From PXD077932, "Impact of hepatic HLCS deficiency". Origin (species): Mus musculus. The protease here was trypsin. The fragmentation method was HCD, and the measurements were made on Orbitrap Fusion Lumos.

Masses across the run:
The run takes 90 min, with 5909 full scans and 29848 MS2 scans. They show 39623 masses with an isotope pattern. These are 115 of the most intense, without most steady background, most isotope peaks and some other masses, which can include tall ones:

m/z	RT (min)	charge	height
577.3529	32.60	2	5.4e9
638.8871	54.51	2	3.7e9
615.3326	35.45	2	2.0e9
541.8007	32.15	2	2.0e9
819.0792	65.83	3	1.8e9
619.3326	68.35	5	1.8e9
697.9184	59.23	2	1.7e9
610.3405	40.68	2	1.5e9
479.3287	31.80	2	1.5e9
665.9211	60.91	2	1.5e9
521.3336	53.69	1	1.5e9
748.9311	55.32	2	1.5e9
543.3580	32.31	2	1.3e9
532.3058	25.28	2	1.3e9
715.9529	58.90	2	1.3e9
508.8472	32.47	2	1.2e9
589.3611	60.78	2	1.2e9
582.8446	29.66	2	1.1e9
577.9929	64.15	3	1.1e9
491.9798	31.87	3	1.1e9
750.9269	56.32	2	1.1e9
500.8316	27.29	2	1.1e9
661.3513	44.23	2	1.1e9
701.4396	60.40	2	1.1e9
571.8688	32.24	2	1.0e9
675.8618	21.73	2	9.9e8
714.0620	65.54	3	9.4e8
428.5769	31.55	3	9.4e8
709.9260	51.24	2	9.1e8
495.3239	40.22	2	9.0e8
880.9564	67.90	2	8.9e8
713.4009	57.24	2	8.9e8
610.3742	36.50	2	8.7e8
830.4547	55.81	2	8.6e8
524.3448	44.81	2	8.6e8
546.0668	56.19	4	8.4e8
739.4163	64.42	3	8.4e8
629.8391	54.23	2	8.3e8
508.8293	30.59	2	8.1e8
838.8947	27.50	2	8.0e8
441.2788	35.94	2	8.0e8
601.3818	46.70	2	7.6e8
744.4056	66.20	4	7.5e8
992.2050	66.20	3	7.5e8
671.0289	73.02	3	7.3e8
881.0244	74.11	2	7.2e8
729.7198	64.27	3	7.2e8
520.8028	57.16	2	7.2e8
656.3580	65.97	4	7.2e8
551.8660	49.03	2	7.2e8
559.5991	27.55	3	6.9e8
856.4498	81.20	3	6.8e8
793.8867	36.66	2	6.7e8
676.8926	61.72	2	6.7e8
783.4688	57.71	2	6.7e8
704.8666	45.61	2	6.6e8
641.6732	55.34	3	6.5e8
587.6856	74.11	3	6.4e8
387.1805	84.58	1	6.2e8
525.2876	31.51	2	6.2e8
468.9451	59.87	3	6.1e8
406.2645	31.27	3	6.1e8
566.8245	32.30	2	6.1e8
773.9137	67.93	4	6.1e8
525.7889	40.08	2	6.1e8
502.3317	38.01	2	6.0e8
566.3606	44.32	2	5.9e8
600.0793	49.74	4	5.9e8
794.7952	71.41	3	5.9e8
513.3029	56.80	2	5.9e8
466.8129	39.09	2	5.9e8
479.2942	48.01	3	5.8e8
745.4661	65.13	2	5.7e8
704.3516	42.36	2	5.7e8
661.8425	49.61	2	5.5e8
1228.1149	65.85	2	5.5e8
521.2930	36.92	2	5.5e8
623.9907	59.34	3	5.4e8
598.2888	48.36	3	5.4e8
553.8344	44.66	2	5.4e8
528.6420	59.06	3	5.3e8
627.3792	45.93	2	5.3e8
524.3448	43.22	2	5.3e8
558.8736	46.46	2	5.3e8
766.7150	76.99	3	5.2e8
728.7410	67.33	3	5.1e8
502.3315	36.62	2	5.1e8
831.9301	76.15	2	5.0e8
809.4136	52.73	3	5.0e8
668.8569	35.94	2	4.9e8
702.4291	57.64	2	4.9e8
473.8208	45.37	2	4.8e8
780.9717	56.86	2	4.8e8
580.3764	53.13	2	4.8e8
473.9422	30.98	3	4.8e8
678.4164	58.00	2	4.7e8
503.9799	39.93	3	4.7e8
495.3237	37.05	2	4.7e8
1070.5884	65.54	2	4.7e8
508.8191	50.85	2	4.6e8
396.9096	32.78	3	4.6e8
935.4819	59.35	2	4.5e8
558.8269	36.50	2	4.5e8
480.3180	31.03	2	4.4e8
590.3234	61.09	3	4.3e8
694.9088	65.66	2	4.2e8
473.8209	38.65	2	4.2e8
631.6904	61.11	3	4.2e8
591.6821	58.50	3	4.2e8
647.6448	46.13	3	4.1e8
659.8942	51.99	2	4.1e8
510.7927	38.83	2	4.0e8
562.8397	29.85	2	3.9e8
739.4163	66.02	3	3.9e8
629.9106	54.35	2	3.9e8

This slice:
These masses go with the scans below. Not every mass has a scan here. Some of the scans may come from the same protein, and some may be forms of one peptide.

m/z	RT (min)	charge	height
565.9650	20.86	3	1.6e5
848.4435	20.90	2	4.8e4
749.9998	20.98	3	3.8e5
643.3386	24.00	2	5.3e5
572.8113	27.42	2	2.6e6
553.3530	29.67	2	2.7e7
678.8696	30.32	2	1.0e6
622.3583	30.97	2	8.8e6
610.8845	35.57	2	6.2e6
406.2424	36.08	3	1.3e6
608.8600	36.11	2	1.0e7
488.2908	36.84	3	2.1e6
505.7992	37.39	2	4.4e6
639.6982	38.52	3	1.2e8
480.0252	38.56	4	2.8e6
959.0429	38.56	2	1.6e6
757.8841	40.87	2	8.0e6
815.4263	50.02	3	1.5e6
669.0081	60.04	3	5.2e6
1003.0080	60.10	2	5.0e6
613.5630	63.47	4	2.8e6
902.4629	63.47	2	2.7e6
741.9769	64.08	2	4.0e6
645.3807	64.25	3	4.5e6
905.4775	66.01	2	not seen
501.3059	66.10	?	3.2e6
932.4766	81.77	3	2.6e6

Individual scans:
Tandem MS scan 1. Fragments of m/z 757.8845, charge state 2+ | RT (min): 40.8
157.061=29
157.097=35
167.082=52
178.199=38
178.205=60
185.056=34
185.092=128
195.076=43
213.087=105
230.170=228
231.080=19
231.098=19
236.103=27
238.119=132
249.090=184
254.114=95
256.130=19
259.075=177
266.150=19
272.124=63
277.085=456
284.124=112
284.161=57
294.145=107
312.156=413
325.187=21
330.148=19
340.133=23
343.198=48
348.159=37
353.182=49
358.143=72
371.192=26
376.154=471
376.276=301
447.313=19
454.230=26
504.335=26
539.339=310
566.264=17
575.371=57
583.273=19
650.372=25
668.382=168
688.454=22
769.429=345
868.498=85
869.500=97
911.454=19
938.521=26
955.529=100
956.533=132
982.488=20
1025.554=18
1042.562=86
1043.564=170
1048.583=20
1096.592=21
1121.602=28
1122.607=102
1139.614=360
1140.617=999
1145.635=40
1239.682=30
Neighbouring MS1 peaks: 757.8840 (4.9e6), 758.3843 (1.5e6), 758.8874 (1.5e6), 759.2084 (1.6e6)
Peptide: M(+15.99)EVPSSVTEYK(+229.16) (secure, 99%)
Protein: Mannose-6-phosphate isomerase (Mpi, Q924M7)
Fragment assignments: 376.276: y1, 539.339: y2, 668.382: y3, 769.429: y4, 868.498: y5, 955.529: y6, 1042.562: y7, 1139.614: y8, 277.085: b2, 376.154: b3, 650.372: y3-H2O, 1121.602: y8-H2O, 213.087: b2-CH4SO, 259.075: b2-H2O, 312.156: b3-CH4SO, 358.143: b3-H2O, 583.273: b6-CH4SO, 249.090: a2, 348.159: a3, 157.097: int PS-CO, 167.082: int PS-H2O, 185.092: int PS, 231.098: int TE, 254.114: int PSS-H2O, 266.150: int VPS-H2O, 272.124: int PSS, 284.161: int VPS, 371.192: int VPSS, 230.170: intact tag

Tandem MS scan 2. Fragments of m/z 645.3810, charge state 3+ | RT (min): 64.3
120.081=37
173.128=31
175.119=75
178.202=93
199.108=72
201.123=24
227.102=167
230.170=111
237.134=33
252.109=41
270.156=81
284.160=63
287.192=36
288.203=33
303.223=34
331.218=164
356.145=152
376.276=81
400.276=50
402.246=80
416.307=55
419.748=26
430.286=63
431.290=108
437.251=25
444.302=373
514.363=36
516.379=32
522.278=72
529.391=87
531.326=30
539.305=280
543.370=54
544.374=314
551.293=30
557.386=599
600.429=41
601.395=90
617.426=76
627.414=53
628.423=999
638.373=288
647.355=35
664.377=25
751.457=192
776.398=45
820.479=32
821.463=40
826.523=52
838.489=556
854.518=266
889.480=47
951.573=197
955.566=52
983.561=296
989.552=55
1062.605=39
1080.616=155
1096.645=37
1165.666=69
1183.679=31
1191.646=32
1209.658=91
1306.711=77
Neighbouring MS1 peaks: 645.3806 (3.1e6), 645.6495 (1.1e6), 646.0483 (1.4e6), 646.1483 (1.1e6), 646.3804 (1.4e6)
Peptide: (+229.16)-TLIAPEELSLVHNLR (secure, 99%)
Protein: Small ribosomal subunit protein mS29 (Dap3, Q9ER88)
Fragment assignments: 175.119: y1, 288.203: y2, 402.246: y3, 539.305: y4, 270.156: y4++, 638.373: y5, 751.457: y6, 838.489: y7, 419.748: y7++, 951.573: y8, 1080.616: y9, 1209.658: y10, 1306.711: y11, 331.218: b1, 444.302: b2, 557.386: b3, 628.423: b4, 854.518: b6, 983.561: b7, 1096.645: b8, 1183.679: b9, 522.278: y4-NH3, 820.479: y7-H2O, 821.463: y7-NH3, 1062.605: y9-H2O, 1191.646: y10-H2O, 1165.666: b9-H2O, 303.223: a1, 416.307: a2, 529.391: a3, 600.429: a4, 826.523: a6, 955.566: a7, 173.128: int LS-CO, 199.108: int PE-CO, 201.123: int LS, 227.102: int PE, 237.134: int VH, 252.109: int HN, 356.145: int PEE, 437.251: int SLVH, 230.170: intact tag

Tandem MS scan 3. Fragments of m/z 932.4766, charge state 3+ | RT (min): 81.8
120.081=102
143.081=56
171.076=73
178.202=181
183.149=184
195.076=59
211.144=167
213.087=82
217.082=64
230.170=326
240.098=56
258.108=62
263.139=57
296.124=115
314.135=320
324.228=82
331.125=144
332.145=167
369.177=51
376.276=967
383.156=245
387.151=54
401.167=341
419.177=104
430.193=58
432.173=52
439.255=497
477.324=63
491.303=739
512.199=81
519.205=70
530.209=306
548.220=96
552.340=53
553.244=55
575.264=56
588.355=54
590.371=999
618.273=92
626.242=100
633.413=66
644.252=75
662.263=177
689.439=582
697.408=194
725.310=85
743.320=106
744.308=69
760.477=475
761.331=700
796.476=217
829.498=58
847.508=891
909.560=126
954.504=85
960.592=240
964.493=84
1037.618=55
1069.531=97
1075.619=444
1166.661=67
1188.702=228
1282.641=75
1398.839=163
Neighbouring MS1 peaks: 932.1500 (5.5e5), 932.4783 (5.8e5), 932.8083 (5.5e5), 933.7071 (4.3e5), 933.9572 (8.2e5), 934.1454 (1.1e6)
Peptide: (+229.16)-PIQEVLQEMTDGGVDFSFEVIGR (probable, 90%)
Protein: Alcohol dehydrogenase 1 (Adh1, P00329)
Fragment assignments: 954.504: y8, 1069.531: y9, 1282.641: y12, 697.408: b4, 796.476: b5, 909.560: b6, 1037.618: b7, 1166.661: b8, 120.081: imm(F), 230.170: intact tag

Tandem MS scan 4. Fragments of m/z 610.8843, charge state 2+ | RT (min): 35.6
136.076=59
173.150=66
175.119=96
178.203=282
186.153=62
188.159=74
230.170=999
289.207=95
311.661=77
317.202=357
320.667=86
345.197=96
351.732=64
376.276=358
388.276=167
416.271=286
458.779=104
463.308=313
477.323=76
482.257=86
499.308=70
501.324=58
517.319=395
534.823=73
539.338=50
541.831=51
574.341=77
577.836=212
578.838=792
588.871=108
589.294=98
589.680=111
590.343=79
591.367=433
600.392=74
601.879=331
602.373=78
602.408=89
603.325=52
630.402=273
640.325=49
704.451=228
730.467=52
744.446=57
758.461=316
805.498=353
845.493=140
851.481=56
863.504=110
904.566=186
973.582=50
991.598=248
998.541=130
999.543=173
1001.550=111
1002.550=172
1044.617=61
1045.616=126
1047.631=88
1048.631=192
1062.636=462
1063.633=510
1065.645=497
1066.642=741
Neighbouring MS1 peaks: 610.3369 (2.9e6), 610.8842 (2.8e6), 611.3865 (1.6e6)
Peptide: (+229.16)-SVTIQSK(+229.16) (probable, 90%)
Protein: Small ribosomal subunit protein uS9m (Mrps9, Q9D7N3)
Fragment assignments: 376.276: y1, 463.308: y2, 591.367: y3, 704.451: y4, 805.498: y5, 904.566: y6, 317.202: b1, 416.271: b2, 517.319: b3, 630.402: b4, 758.461: b5, 845.493: b6, 574.341: y3-NH3, 499.308: b3-H2O, 289.207: a1, 388.276: a2, 602.408: a4, 730.467: a5, 601.879: p-H2O++, 602.373: p-NH3++, 230.170: intact tag

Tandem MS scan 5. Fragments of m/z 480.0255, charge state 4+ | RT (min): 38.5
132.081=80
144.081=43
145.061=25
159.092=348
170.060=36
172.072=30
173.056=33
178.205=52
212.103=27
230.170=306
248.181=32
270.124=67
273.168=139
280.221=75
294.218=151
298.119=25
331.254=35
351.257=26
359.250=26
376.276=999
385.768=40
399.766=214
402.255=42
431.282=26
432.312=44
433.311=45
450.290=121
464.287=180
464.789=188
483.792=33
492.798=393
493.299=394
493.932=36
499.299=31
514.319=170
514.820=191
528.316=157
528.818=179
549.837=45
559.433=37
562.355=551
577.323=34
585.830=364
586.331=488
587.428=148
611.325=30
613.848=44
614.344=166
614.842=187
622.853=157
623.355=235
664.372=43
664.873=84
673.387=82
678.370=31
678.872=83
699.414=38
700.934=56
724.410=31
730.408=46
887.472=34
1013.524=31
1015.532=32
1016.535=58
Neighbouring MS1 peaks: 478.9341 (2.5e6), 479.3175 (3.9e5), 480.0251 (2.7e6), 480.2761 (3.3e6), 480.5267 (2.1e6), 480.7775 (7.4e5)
Peptide: (+229.16)-K(+229.16)PNEGADGQWK(+229.16) (secure, 99%)
Protein: SERPINE1 mRNA-binding protein 1 (Serbp1, Q9CY58)
Fragment assignments: 376.276: y1, 562.355: y2, 587.428: b1, 294.218: b1++, 399.766: b3++, 464.287: b4++, 492.798: b5++, 528.316: b6++, 585.830: b7++, 614.344: b8++, 678.370: b9++, 359.250: y1-NH3, 273.168: y2-NH3++, 673.387: y3-NH3, 730.408: y4-NH3, 483.792: b5-H2O++, 559.433: a1, 145.061: int DG-CO, 173.056: int DG, 212.103: int PN, 159.092: imm(W), 230.170: intact tag, 464.789: b4++ isotope, 493.299: b5++ isotope, 528.818: b6++ isotope, 586.331: b7++ isotope, 614.842: b8++ isotope

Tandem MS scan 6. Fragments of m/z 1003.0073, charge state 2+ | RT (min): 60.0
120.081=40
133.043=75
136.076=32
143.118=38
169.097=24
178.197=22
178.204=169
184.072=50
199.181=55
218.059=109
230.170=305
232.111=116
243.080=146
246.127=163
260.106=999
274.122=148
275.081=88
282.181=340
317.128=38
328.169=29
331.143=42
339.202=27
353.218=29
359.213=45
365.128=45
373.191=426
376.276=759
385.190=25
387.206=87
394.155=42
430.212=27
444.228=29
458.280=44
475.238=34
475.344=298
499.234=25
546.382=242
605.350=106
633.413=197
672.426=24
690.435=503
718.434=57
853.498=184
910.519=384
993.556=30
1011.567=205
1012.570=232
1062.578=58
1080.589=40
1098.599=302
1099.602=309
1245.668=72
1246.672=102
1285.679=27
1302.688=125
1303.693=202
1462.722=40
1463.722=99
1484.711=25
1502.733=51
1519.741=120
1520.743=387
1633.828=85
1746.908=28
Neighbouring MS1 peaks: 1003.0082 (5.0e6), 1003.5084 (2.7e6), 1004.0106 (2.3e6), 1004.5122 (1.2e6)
Peptide: VC(+57.02)LIGC(+57.02)GFSTGYGSAVK(+229.16) (secure, 99%)
Protein: Alcohol dehydrogenase 1 (Adh1, P00329)
Fragment assignments: 376.276: y1, 475.344: y2, 546.382: y3, 633.413: y4, 690.435: y5, 853.498: y6, 910.519: y7, 1011.567: y8, 1098.599: y9, 1245.668: y10, 1302.688: y11, 1462.722: y12, 1519.741: y13, 260.106: b2, 373.191: b3, 672.426: y5-H2O, 993.556: y8-H2O, 1080.589: y9-H2O, 232.111: a2, 218.059: int GC(+57.02), 246.127: int C(+57.02)L-CO, 274.122: int C(+57.02)L, 275.081: int GC(+57.02)G, 331.143: int IGC(+57.02), 365.128: int C(+57.02)GF, 387.206: int C(+57.02)LI, 444.228: int C(+57.02)LIG, 120.081: imm(F), 133.043: imm(C(cam)), 136.076: imm(Y), 230.170: intact tag, 1012.570: y8 isotope, 1099.602: y9 isotope, 1246.672: y10 isotope

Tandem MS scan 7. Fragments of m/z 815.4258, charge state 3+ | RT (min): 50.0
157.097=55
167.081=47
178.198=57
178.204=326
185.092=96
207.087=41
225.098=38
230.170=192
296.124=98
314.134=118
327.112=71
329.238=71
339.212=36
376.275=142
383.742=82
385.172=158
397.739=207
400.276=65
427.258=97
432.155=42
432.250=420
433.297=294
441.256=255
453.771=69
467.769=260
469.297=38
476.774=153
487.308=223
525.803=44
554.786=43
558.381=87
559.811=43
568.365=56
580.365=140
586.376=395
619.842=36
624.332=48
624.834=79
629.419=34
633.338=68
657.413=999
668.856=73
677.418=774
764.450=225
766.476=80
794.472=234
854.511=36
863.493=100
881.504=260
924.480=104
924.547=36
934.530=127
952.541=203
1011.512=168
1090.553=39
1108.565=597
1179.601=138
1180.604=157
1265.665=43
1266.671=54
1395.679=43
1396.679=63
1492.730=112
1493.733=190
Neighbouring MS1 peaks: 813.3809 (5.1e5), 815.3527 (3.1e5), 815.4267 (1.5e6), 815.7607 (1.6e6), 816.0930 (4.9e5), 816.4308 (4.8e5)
Peptide: (+229.16)-VASVAHSAPSEAPSC(+57.02)SPFGK(+229.16) (secure, 99%)
Protein: 55 kDa erythrocyte membrane protein (Mpp1, P70290)
Fragment assignments: 376.275: y1, 433.297: y2, 580.365: y3, 677.418: y4, 339.212: y4++, 764.450: y5, 924.480: y6, 1011.512: y7, 1108.565: y8, 554.786: y8++, 1179.601: y9, 1395.679: y11, 1492.730: y12, 329.238: b1, 400.276: b2, 487.308: b3, 586.376: b4, 657.413: b5, 794.472: b6, 397.739: b6++, 881.504: b7, 441.256: b7++, 952.541: b8, 476.774: b8++, 1265.665: b11, 633.338: b11++, 668.856: b12++, 1090.553: y8-H2O, 469.297: b3-H2O, 568.365: b4-H2O, 863.493: b7-H2O, 432.250: b7-H2O++, 934.530: b8-H2O, 467.769: b8-H2O++, 559.811: b10-H2O++, 624.332: b11-H2O++, 558.381: a4, 629.419: a5, 766.476: a6, 924.547: a8, 157.097: int PS-CO, 167.081: int PS-H2O, 185.092: int PS, 207.087: int HS-H2O, 225.098: int HS, 296.124: int PSE-H2O, 314.134: int PSE, 385.172: int APSE, 432.155: int PSC(+57.02)S, 230.170: intact tag, 1180.604: y9 isotope, 1266.671: b11 isotope, 1396.679: y11 isotope, 1493.733: y12 isotope

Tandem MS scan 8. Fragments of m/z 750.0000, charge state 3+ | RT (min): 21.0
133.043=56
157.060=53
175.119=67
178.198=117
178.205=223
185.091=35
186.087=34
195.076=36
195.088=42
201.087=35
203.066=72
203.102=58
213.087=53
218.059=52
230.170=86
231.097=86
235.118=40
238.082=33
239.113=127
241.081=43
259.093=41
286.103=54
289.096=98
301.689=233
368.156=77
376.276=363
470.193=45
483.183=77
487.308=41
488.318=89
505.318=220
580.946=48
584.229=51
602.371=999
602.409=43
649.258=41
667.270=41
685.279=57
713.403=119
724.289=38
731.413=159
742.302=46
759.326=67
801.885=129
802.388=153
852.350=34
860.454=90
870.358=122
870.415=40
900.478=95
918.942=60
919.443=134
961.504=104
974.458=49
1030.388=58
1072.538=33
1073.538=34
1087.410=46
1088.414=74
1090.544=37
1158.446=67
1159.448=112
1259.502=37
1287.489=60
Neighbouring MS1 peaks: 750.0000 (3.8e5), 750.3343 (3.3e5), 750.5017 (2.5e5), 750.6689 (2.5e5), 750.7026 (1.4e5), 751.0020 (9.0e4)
Peptide: THEDTTGQC(+57.02)GAETEEPEK(+229.16) (secure, 99%)
Protein: A-kinase anchor protein 13 (Akap13, E9Q394)
Fragment assignments: 376.276: y1, 505.318: y2, 602.371: y3, 301.689: y3++, 731.413: y4, 860.454: y5, 961.504: y6, 1090.544: y7, 239.113: b2, 368.156: b3, 483.183: b4, 584.229: b5, 685.279: b6, 742.302: b7, 870.358: b8, 1030.388: b9, 1087.410: b10, 1158.446: b11, 1287.489: b12, 487.308: y2-H2O, 713.403: y4-H2O, 1072.538: y7-H2O, 667.270: b6-H2O, 724.289: b7-H2O, 852.350: b8-H2O, 1259.502: a12, 185.091: int TT-H2O, 186.087: int GQ, 201.087: int AE, 203.102: int TT, 213.087: int ET-H2O, 218.059: int C(+57.02)G, 231.097: int ET, 241.081: int EE-H2O, 259.093: int EE, 289.096: int QC(+57.02), 133.043: imm(C(cam)), 230.170: intact tag, 1073.538: y7-H2O isotope

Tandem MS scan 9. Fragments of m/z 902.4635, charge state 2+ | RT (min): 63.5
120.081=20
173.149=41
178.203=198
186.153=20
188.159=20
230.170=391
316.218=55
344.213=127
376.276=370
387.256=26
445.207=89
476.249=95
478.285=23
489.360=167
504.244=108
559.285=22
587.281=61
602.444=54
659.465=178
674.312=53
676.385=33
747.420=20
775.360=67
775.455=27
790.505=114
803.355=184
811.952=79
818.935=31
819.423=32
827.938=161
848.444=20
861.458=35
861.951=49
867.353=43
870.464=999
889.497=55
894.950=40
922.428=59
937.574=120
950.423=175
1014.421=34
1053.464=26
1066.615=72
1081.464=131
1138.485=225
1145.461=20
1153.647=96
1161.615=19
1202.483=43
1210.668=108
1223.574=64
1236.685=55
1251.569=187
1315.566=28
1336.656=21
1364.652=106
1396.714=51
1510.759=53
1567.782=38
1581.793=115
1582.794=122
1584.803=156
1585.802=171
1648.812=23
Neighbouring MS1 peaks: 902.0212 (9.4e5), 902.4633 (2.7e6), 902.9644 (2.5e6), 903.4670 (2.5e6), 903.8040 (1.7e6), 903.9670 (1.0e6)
Peptide: (+229.16)-NC(+57.02)M(+15.99)SEFMGLIK(+229.16) (secure, 99%)
Protein: Homogentisate 1,2-dioxygenase (Hgd, O09173)
Fragment assignments: 376.276: y1, 489.360: y2, 602.444: y3, 659.465: y4, 790.505: y5, 937.574: y6, 1066.615: y7, 1153.647: y8, 344.213: b1, 504.244: b2, 867.353: b5, 1014.421: b6, 1145.461: b7, 1202.483: b8, 1315.566: b9, 1236.685: y9-CH4SO, 1396.714: y10-CH4SO, 587.281: b3-CH4SO, 674.312: b4-CH4SO, 803.355: b5-CH4SO, 950.423: b6-CH4SO, 1081.464: b7-CH4SO, 1138.485: b8-CH4SO, 1251.569: b9-CH4SO, 1364.652: b10-CH4SO, 316.218: a1, 476.249: a2, 870.464: p-CH4SO++, 120.081: imm(F), 230.170: intact tag

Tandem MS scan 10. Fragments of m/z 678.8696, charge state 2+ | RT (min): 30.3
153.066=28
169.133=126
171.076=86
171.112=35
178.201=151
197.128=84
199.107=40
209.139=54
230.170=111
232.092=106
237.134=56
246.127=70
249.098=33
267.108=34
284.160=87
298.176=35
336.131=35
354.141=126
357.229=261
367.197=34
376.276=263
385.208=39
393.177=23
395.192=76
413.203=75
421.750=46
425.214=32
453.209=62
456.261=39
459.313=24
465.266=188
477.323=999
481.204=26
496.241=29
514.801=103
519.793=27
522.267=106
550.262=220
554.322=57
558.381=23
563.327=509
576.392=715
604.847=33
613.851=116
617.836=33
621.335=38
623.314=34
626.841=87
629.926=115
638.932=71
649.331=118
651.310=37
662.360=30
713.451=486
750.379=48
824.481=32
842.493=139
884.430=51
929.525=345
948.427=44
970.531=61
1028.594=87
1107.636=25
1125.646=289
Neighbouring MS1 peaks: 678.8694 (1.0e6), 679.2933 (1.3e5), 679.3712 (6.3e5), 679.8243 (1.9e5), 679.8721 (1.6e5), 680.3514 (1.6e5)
Peptide: unassigned

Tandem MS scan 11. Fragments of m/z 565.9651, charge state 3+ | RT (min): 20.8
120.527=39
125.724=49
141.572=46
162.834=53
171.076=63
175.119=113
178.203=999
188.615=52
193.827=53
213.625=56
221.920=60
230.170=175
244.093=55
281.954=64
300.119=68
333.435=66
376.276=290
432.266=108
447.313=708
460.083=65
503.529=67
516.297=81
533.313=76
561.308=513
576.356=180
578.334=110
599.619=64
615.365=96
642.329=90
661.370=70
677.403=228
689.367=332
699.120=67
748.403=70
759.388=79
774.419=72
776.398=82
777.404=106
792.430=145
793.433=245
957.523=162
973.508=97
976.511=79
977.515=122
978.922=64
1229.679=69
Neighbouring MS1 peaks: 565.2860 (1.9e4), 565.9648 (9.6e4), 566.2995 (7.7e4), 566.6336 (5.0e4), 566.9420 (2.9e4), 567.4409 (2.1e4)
Peptide: (+229.16)-TTEQSQDTEAK(+229.16) (secure, 99%)
Protein: Ras and Rab interactor 3 (Rin3, P59729)
Fragment assignments: 376.276: y1, 447.313: y2, 576.356: y3, 677.403: y4, 792.430: y5, 432.266: b2, 561.308: b3, 689.367: b4, 776.398: b5, 774.419: y5-H2O, 533.313: a3, 661.370: a4, 748.403: a5, 244.093: int QD, 230.170: intact tag

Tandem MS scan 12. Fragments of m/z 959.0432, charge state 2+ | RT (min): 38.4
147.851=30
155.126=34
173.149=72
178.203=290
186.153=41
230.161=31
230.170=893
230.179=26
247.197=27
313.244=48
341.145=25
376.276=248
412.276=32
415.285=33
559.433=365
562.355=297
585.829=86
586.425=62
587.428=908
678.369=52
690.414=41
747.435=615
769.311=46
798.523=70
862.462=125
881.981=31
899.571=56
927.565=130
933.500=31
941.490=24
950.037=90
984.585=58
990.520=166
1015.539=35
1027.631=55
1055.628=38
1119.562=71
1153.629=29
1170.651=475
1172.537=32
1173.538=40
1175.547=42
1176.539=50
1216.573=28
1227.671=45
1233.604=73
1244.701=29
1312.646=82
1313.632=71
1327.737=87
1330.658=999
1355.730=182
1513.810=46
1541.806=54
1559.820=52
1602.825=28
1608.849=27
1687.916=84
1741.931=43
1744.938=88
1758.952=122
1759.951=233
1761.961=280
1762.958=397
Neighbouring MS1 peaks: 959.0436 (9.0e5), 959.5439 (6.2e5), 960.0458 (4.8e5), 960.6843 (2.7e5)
The same neutral mass as scan 5, at another charge and at about the same time. Recurring here: that scan's b1, b7++, b9++, y1 and y2.
Peptide: (+229.16)-K(+229.16)PNEGADGQWK(+229.16) (secure, 99%)
Protein: SERPINE1 mRNA-binding protein 1 (Serbp1, Q9CY58)
Fragment assignments: 376.276: y1, 562.355: y2, 690.414: y3, 747.435: y4, 862.462: y5, 933.500: y6, 990.520: y7, 1119.562: y8, 1233.604: y9, 1330.658: y10, 587.428: b1, 798.523: b3, 927.565: b4, 984.585: b5, 1055.628: b6, 1170.651: b7, 585.829: b7++, 1227.671: b8, 1355.730: b9, 678.369: b9++, 1541.806: b10, 1216.573: y9-NH3, 1312.646: y10-H2O, 1313.632: y10-NH3, 1153.629: b7-NH3, 559.433: a1, 899.571: a4, 1027.631: a6, 1327.737: a9, 1513.810: a10, 950.037: p-H2O++, 341.145: int PNE, 230.170: intact tag

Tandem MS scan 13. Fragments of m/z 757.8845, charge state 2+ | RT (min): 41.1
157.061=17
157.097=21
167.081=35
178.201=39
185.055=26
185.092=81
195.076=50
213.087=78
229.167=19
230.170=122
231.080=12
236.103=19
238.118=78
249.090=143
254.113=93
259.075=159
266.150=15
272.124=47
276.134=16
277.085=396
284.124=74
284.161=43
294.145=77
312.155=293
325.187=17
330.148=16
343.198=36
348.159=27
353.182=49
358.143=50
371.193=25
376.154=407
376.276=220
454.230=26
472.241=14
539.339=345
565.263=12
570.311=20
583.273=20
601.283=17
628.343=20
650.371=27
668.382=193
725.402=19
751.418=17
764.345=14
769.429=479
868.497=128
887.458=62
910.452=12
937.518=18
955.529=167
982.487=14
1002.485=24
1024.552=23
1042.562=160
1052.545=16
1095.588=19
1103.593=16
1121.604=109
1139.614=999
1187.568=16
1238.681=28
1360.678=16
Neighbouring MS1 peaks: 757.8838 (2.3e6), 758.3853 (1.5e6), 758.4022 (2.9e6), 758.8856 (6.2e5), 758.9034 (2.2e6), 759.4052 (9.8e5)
The same precursor as scan 1 and at about the same time. Shared peaks include that scan's y1, y2, y3, y4, y5, y6, y7 and y8.
Peptide: M(+15.99)EVPSSVTEYK(+229.16) (secure, 99%)
Protein: Mannose-6-phosphate isomerase (Mpi, Q924M7)
Fragment assignments: 376.276: y1, 539.339: y2, 668.382: y3, 769.429: y4, 868.497: y5, 955.529: y6, 1042.562: y7, 1139.614: y8, 570.311: y8++, 1238.681: y9, 277.085: b2, 376.154: b3, 650.371: y3-H2O, 751.418: y4-H2O, 937.518: y6-H2O, 1024.552: y7-H2O, 1121.604: y8-H2O, 213.087: b2-CH4SO, 259.075: b2-H2O, 312.155: b3-CH4SO, 358.143: b3-H2O, 583.273: b6-CH4SO, 249.090: a2, 348.159: a3, 157.097: int PS-CO, 167.081: int PS-H2O, 185.092: int PS, 254.113: int PSS-H2O, 266.150: int VPS-H2O, 272.124: int PSS, 284.161: int VPS, 371.193: int VPSS, 472.241: int PSSVT, 601.283: int PSSVTE, 230.170: intact tag

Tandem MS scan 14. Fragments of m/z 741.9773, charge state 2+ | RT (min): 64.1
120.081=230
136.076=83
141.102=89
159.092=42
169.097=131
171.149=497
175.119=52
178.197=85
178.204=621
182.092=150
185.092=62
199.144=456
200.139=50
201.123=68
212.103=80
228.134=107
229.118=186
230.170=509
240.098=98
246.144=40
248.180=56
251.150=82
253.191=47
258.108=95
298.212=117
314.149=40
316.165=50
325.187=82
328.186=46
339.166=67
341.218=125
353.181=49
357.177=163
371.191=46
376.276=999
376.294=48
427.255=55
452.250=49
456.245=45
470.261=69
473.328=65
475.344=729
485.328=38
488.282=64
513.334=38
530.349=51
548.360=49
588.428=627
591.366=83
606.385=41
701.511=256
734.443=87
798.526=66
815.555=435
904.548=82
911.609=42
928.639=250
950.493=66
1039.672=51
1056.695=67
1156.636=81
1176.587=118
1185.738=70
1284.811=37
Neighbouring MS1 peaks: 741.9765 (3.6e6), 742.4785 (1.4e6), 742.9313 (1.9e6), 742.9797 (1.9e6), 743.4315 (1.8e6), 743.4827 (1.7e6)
Peptide: VVVEQLNLLVK(+229.16) (secure, 99%)
Protein: Mannose-6-phosphate isomerase (Mpi, Q924M7)
Fragment assignments: 376.276: y1, 475.344: y2, 588.428: y3, 701.511: y4, 815.555: y5, 928.639: y6, 1056.695: y7, 1185.738: y8, 1284.811: y9, 199.144: b2, 298.212: b3, 427.255: b4, 798.526: y5-NH3, 911.609: y6-NH3, 1039.672: y7-NH3, 171.149: a2, 200.139: int LN-CO, 201.123: int VE-CO, 228.134: int LN, 229.118: int VE, 240.098: int EQ-H2O, 258.108: int EQ, 328.186: int VVE, 339.166: int VEQ-H2O, 341.218: int LNL, 353.181: int EQL-H2O, 357.177: int VEQ, 371.191: int EQL, 456.245: int VVEQ, 470.261: int VEQL, 230.170: intact tag

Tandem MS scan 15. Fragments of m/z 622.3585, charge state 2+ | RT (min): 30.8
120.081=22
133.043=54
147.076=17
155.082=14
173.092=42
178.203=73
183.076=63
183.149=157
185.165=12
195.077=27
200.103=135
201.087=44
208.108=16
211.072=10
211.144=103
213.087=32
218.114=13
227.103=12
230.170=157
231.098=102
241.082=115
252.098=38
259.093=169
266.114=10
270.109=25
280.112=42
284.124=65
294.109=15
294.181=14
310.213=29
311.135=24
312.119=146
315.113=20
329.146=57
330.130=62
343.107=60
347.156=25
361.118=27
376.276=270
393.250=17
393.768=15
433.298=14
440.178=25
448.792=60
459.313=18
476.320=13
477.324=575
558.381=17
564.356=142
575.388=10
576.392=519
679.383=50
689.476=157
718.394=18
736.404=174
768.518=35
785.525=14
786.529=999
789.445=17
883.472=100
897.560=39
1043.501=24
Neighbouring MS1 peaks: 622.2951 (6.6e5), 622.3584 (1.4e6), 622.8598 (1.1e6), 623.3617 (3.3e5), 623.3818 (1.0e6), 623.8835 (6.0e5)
Peptide: EEAQPIVTK(+229.16) (secure, 99%)
Protein: Heterogeneous nuclear ribonucleoprotein U-like protein 2 (Hnrnpul2, Q00PI9)
Fragment assignments: 376.276: y1, 477.324: y2, 576.392: y3, 689.476: y4, 786.529: y5, 393.768: y5++, 259.093: b2, 330.130: b3, 459.313: y2-H2O, 558.381: y3-H2O, 768.518: y5-H2O, 897.560: y6-NH3, 448.792: y6-H2O++, 241.082: b2-H2O, 312.119: b3-H2O, 440.178: b4-H2O, 231.098: a2, 173.092: int EA-CO, 183.076: int EA-H2O, 183.149: int PI-CO, 200.103: int AQ, 201.087: int EA, 211.144: int PI, 310.213: int PIV, 311.135: int EAQ-H2O, 329.146: int EAQ, 230.170: intact tag

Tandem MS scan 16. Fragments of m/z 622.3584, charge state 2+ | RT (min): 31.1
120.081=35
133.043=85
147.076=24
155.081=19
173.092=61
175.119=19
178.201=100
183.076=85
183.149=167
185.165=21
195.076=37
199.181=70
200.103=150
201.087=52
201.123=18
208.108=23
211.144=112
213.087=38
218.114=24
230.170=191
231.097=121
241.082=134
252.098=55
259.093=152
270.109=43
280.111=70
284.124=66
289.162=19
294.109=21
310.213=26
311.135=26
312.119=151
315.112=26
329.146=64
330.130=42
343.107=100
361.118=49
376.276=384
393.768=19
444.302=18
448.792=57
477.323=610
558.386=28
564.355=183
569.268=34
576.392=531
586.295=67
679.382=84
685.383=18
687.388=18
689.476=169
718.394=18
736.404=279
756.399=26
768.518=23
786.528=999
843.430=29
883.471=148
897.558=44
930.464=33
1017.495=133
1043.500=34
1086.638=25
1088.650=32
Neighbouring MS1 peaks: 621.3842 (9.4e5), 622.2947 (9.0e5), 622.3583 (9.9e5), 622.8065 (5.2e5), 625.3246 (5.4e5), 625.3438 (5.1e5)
The same precursor as scan 15 and at about the same time. Shared peaks include scan 15's b2, b3, y1, y2, y3, y4, y5 and y5++.
Peptide: EEAQPIVTK(+229.16) (secure, 99%)
Protein: Heterogeneous nuclear ribonucleoprotein U-like protein 2 (Hnrnpul2, Q00PI9)
Fragment assignments: 376.276: y1, 477.323: y2, 576.392: y3, 689.476: y4, 786.528: y5, 393.768: y5++, 259.093: b2, 330.130: b3, 558.386: y3-H2O, 768.518: y5-H2O, 897.558: y6-NH3, 448.792: y6-H2O++, 241.082: b2-H2O, 312.119: b3-H2O, 231.097: a2, 173.092: int EA-CO, 183.076: int EA-H2O, 183.149: int PI-CO, 200.103: int AQ, 201.087: int EA, 201.123: int VT, 211.144: int PI, 310.213: int PIV, 311.135: int EAQ-H2O, 329.146: int EAQ, 230.170: intact tag

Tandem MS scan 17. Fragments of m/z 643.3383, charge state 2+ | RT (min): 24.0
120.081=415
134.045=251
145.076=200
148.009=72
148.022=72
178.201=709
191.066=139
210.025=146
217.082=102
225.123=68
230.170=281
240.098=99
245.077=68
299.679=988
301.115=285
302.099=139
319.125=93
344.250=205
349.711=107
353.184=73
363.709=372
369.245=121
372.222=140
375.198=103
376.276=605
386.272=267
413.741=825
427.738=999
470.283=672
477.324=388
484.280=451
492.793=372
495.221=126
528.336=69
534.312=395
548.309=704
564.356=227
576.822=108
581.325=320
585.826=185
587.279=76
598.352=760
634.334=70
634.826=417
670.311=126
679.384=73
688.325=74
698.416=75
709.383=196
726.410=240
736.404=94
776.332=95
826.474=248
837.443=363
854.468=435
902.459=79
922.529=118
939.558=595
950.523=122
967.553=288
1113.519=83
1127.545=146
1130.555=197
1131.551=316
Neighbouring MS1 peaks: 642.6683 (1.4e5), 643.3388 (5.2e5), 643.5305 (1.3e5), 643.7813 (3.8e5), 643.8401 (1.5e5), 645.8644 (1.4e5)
Peptide: (+229.16)-RPDQQLQGD (secure, 99%)
Protein: SERPINE1 mRNA-binding protein 1 (Serbp1, Q9CY58)
Fragment assignments: 134.045: y1, 191.066: y2, 319.125: y3, 688.325: y6, 386.272: b1, 598.352: b3, 726.410: b4, 363.709: b4++, 854.468: b5, 427.738: b5++, 967.553: b6, 484.280: b6++, 548.309: b7++, 576.822: b8++, 301.115: y3-H2O, 302.099: y3-NH3, 670.311: y6-H2O, 581.325: b3-NH3, 709.383: b4-NH3, 837.443: b5-NH3, 950.523: b6-NH3, 698.416: a4, 826.474: a5, 939.558: a6, 634.334: p-H2O++, 634.826: p-NH3++, 230.170: intact tag

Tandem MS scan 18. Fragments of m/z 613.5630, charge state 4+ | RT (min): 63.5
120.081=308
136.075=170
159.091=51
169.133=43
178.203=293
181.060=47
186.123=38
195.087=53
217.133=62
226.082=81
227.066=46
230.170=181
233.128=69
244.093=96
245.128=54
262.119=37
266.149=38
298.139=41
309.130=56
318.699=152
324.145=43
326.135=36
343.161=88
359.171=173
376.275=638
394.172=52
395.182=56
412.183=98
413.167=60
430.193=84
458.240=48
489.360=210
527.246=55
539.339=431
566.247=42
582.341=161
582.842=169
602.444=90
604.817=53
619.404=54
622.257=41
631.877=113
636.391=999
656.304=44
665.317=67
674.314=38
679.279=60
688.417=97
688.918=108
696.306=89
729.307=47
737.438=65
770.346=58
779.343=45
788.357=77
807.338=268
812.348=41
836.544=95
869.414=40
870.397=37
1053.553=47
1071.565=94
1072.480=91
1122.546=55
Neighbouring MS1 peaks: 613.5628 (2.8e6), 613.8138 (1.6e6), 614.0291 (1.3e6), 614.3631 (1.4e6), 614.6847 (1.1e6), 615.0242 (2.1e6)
Peptide: QDVSPFNVVAWHGNYTPYK(+229.16) (secure, 99%)
Protein: Homogentisate 1,2-dioxygenase (Hgd, O09173)
Fragment assignments: 376.275: y1, 539.339: y2, 636.391: y3, 318.699: y3++, 737.438: y4, 1071.565: y7, 604.817: y8++, 244.093: b2, 343.161: b3, 430.193: b4, 527.246: b5, 674.314: b6, 788.357: b7, 1053.553: y7-H2O, 226.082: b2-H2O, 227.066: b2-NH3, 326.135: b3-NH3, 412.183: b4-H2O, 413.167: b4-NH3, 656.304: b6-H2O, 770.346: b7-H2O, 869.414: b8-H2O, 870.397: b8-NH3, 195.087: int HG, 217.133: int PF-CO, 245.128: int PF, 262.119: int FN, 309.130: int HGN, 324.145: int WH, 359.171: int PFN, 395.182: int AWH, 458.240: int PFNV, 120.081: imm(F), 136.075: imm(Y), 159.091: imm(W), 230.170: intact tag

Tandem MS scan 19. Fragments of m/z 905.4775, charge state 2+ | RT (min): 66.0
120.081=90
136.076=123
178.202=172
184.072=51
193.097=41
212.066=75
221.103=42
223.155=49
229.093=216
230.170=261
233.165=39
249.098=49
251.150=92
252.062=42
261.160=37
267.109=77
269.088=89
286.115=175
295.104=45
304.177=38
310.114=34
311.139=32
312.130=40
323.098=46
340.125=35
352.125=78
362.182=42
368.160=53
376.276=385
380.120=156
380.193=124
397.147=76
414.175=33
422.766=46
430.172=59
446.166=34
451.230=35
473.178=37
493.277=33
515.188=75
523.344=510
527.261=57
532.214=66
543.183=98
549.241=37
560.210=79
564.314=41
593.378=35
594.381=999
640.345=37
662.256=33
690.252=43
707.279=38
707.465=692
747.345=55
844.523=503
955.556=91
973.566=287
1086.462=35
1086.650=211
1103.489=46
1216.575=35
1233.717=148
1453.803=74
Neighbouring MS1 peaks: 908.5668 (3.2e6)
Peptide: NNGAGYFLEHLAFK(+229.16) (secure, 99%)
Protein: Cytochrome b-c1 complex subunit 1, mitochondrial (Uqcrc1, Q9CZ13)
Fragment assignments: 376.276: y1, 523.344: y2, 594.381: y3, 707.465: y4, 844.523: y5, 973.566: y6, 1086.650: y7, 1233.717: y8, 1453.803: y10, 229.093: b2, 286.115: b3, 414.175: b5, 1103.489: b10, 1216.575: b11, 955.556: y6-H2O, 212.066: b2-NH3, 269.088: b3-NH3, 340.125: b4-NH3, 397.147: b5-NH3, 560.210: b6-NH3, 707.279: b7-NH3, 1086.462: b10-NH3, 223.155: int HL-CO, 233.165: int FL-CO, 249.098: int EH-H2O, 251.150: int HL, 261.160: int FL, 267.109: int EH, 311.139: int YF, 362.182: int LEH-H2O, 368.160: int GYF, 380.193: int LEH, 451.230: int EHLA, 493.277: int LEHL, 527.261: int FLEH, 120.081: imm(F), 136.076: imm(Y), 230.170: intact tag

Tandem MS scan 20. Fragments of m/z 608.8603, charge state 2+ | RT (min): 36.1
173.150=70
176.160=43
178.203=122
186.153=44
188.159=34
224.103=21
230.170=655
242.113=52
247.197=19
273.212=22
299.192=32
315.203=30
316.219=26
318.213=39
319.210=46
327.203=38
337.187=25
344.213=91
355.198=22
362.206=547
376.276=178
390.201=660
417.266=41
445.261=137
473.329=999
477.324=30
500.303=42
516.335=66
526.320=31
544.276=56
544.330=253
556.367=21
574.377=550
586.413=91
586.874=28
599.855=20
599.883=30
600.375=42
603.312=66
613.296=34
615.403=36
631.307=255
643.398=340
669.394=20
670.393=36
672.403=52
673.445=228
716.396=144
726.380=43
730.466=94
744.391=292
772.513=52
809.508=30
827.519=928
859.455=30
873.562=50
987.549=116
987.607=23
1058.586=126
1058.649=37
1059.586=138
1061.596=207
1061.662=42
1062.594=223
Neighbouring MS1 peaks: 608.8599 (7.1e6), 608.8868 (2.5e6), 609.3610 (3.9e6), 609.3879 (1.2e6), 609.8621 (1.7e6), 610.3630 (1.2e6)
Peptide: (+229.16)-C(+57.02)PGSLPK(+229.16) (secure, 99%)
Protein: Homogentisate 1,2-dioxygenase (Hgd, O09173)
Fragment assignments: 376.276: y1, 473.329: y2, 586.413: y3, 673.445: y4, 730.466: y5, 827.519: y6, 390.201: b1, 544.276: b3, 631.307: b4, 744.391: b5, 809.508: y6-H2O, 613.296: b4-H2O, 726.380: b5-H2O, 362.206: a1, 603.312: a4, 716.396: a5, 599.855: p-H2O++, 224.103: int PGS-H2O, 242.113: int PGS, 355.198: int PGSL, 230.170: intact tag

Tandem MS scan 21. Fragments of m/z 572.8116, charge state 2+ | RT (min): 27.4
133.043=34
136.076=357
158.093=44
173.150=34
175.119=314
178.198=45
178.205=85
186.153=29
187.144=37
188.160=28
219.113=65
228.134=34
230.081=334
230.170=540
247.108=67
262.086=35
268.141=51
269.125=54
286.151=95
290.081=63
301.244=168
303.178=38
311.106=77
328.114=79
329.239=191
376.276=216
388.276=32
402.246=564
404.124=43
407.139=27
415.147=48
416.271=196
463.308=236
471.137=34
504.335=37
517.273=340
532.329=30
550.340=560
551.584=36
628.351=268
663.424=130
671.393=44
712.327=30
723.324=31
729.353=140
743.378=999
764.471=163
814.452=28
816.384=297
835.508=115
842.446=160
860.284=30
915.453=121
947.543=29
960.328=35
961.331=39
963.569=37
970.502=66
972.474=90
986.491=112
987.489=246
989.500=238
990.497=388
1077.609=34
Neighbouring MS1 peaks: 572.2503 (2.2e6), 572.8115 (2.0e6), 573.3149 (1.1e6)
Peptide: (+229.16)-VSPDDVQR (secure, 99%)
Protein: Interferon-induced, double-stranded RNA-activated protein kinase (Eif2ak2, Q03963)
Fragment assignments: 175.119: y1, 303.178: y2, 402.246: y3, 517.273: y4, 729.353: y6, 816.384: y7, 329.239: b1, 416.271: b2, 628.351: b4, 743.378: b5, 842.446: b6, 970.502: b7, 158.093: y1-NH3, 286.151: y2-NH3, 712.327: y6-NH3, 301.244: a1, 388.276: a2, 814.452: a6, 228.134: int VQ, 328.114: int PDD, 415.147: int SPDD, 230.170: intact tag

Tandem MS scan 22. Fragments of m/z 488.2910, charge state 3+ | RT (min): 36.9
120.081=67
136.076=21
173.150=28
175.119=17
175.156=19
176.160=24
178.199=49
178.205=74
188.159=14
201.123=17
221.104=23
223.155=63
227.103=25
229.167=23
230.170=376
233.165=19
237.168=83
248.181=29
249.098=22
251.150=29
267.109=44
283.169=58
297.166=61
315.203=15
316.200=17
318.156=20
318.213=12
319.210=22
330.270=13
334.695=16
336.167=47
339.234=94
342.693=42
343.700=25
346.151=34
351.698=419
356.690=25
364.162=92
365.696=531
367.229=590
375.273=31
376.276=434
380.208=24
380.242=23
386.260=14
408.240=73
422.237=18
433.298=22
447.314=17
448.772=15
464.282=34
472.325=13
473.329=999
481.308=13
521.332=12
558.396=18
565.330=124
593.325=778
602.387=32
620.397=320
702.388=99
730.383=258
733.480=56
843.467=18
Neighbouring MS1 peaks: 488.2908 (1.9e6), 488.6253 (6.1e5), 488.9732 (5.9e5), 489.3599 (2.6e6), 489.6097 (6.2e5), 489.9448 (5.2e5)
Peptide: (+229.16)-HPEHIFPK(+229.16) (secure, 99%)
Protein: Small ribosomal subunit protein uS9m (Mrps9, Q9D7N3)
Fragment assignments: 376.276: y1, 473.329: y2, 237.168: y2++, 620.397: y3, 733.480: y4, 367.229: b1, 464.282: b2, 593.325: b3, 297.166: b3++, 730.383: b4, 365.696: b4++, 843.467: b5, 422.237: b5++, 602.387: y3-H2O, 356.690: b4-H2O++, 339.234: a1, 565.330: a3, 702.388: a4, 223.155: int HI-CO, 227.103: int PE, 249.098: int EH-H2O, 251.150: int HI, 267.109: int EH, 346.151: int PEH-H2O, 364.162: int PEH, 120.081: imm(F), 230.170: intact tag

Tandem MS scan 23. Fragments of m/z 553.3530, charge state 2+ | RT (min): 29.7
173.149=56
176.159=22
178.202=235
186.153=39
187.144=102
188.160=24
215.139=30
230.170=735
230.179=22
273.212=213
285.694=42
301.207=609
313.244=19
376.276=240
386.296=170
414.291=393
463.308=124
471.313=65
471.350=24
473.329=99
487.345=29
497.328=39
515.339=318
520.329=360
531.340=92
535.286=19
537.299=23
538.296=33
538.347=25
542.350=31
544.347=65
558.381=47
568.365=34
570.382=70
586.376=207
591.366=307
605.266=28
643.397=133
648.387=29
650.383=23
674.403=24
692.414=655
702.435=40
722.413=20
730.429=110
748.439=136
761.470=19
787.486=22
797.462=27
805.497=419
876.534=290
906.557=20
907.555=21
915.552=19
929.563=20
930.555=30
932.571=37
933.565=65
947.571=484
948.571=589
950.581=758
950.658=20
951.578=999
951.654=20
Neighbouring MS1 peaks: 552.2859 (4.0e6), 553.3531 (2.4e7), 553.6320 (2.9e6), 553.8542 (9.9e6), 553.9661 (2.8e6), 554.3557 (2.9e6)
Peptide: (+229.16)-AITAGSK(+229.16) (secure, 99%)
Protein: Endonuclease G, mitochondrial (Endog, O08600)
Fragment assignments: 376.276: y1, 463.308: y2, 520.329: y3, 591.366: y4, 692.414: y5, 805.497: y6, 301.207: b1, 414.291: b2, 515.339: b3, 586.376: b4, 643.397: b5, 730.429: b6, 674.403: y5-H2O, 787.486: y6-H2O, 497.328: b3-H2O, 568.365: b4-H2O, 273.212: a1, 386.296: a2, 487.345: a3, 558.381: a4, 702.435: a6, 544.347: p-H2O++, 187.144: int IT-CO, 215.139: int IT, 230.170: intact tag

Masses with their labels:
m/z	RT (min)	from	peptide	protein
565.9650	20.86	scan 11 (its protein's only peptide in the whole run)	(+229.16)-TTEQSQDTEAK(+229.16)	Rin3 (rests on one peptide)
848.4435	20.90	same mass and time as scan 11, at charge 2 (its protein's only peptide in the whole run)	(+229.16)-TTEQSQDTEAK(+229.16)	Rin3 (rests on one peptide)
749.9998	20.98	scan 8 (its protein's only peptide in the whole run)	THEDTTGQC(+57.02)GAETEEPEK(+229.16)	Akap13 (rests on one peptide)
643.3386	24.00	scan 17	(+229.16)-RPDQQLQGD	Serbp1
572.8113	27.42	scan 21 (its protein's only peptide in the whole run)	(+229.16)-VSPDDVQR	Eif2ak2 (rests on one peptide)
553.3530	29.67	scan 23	(+229.16)-AITAGSK(+229.16)	Endog
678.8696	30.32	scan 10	unlabelled	-
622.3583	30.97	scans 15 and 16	EEAQPIVTK(+229.16)	Hnrnpul2
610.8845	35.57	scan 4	(+229.16)-SVTIQSK(+229.16)	Mrps9
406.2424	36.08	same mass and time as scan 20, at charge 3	(+229.16)-C(+57.02)PGSLPK(+229.16)	Hgd
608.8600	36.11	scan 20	(+229.16)-C(+57.02)PGSLPK(+229.16)	Hgd
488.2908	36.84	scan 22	(+229.16)-HPEHIFPK(+229.16)	Mrps9
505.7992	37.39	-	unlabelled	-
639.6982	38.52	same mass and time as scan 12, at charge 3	(+229.16)-K(+229.16)PNEGADGQWK(+229.16)	Serbp1
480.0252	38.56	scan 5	(+229.16)-K(+229.16)PNEGADGQWK(+229.16)	Serbp1
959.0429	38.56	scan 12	(+229.16)-K(+229.16)PNEGADGQWK(+229.16)	Serbp1
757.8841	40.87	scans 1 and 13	M(+15.99)EVPSSVTEYK(+229.16)	Mpi
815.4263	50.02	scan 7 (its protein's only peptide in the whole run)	(+229.16)-VASVAHSAPSEAPSC(+57.02)SPFGK(+229.16)	Mpp1 (rests on one peptide)
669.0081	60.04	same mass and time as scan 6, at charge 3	VC(+57.02)LIGC(+57.02)GFSTGYGSAVK(+229.16)	Adh1
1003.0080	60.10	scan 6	VC(+57.02)LIGC(+57.02)GFSTGYGSAVK(+229.16)	Adh1
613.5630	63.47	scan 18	QDVSPFNVVAWHGNYTPYK(+229.16)	Hgd
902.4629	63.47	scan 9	(+229.16)-NC(+57.02)M(+15.99)SEFMGLIK(+229.16)	Hgd
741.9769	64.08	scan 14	VVVEQLNLLVK(+229.16)	Mpi
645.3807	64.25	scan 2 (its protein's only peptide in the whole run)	(+229.16)-TLIAPEELSLVHNLR	Dap3 (rests on one peptide)
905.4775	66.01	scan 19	NNGAGYFLEHLAFK(+229.16)	Uqcrc1
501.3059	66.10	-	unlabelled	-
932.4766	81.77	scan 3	(+229.16)-PIQEVLQEMTDGGVDFSFEVIGR	Adh1

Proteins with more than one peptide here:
- Scans 1, 13 and 14: 2 peptides of Mannose-6-phosphate isomerase (Mpi, Q924M7). These scans cover residues 208-218 and 350-360 of its 423 residues.
- Scans 3 and 6: 2 peptides of Alcohol dehydrogenase 1 (Adh1, P00329). These scans cover residues 170-186 and 250-272 of its 375 residues.
- Scans 4 and 22: 2 peptides of Small ribosomal subunit protein uS9m (Mrps9, Q9D7N3). These scans cover residues 127-134 and 241-247 of its 390 residues.
- Scans 5, 12 and 17: 2 peptides of SERPINE1 mRNA-binding protein 1 (Serbp1, Q9CY58). These scans cover residues 112-120 and 309-319 of its 407 residues.
- Scans 9, 18 and 20: 3 peptides of Homogentisate 1,2-dioxygenase (Hgd, O09173). These scans cover residues 21-27, 258-276 and 337-347 of its 445 residues.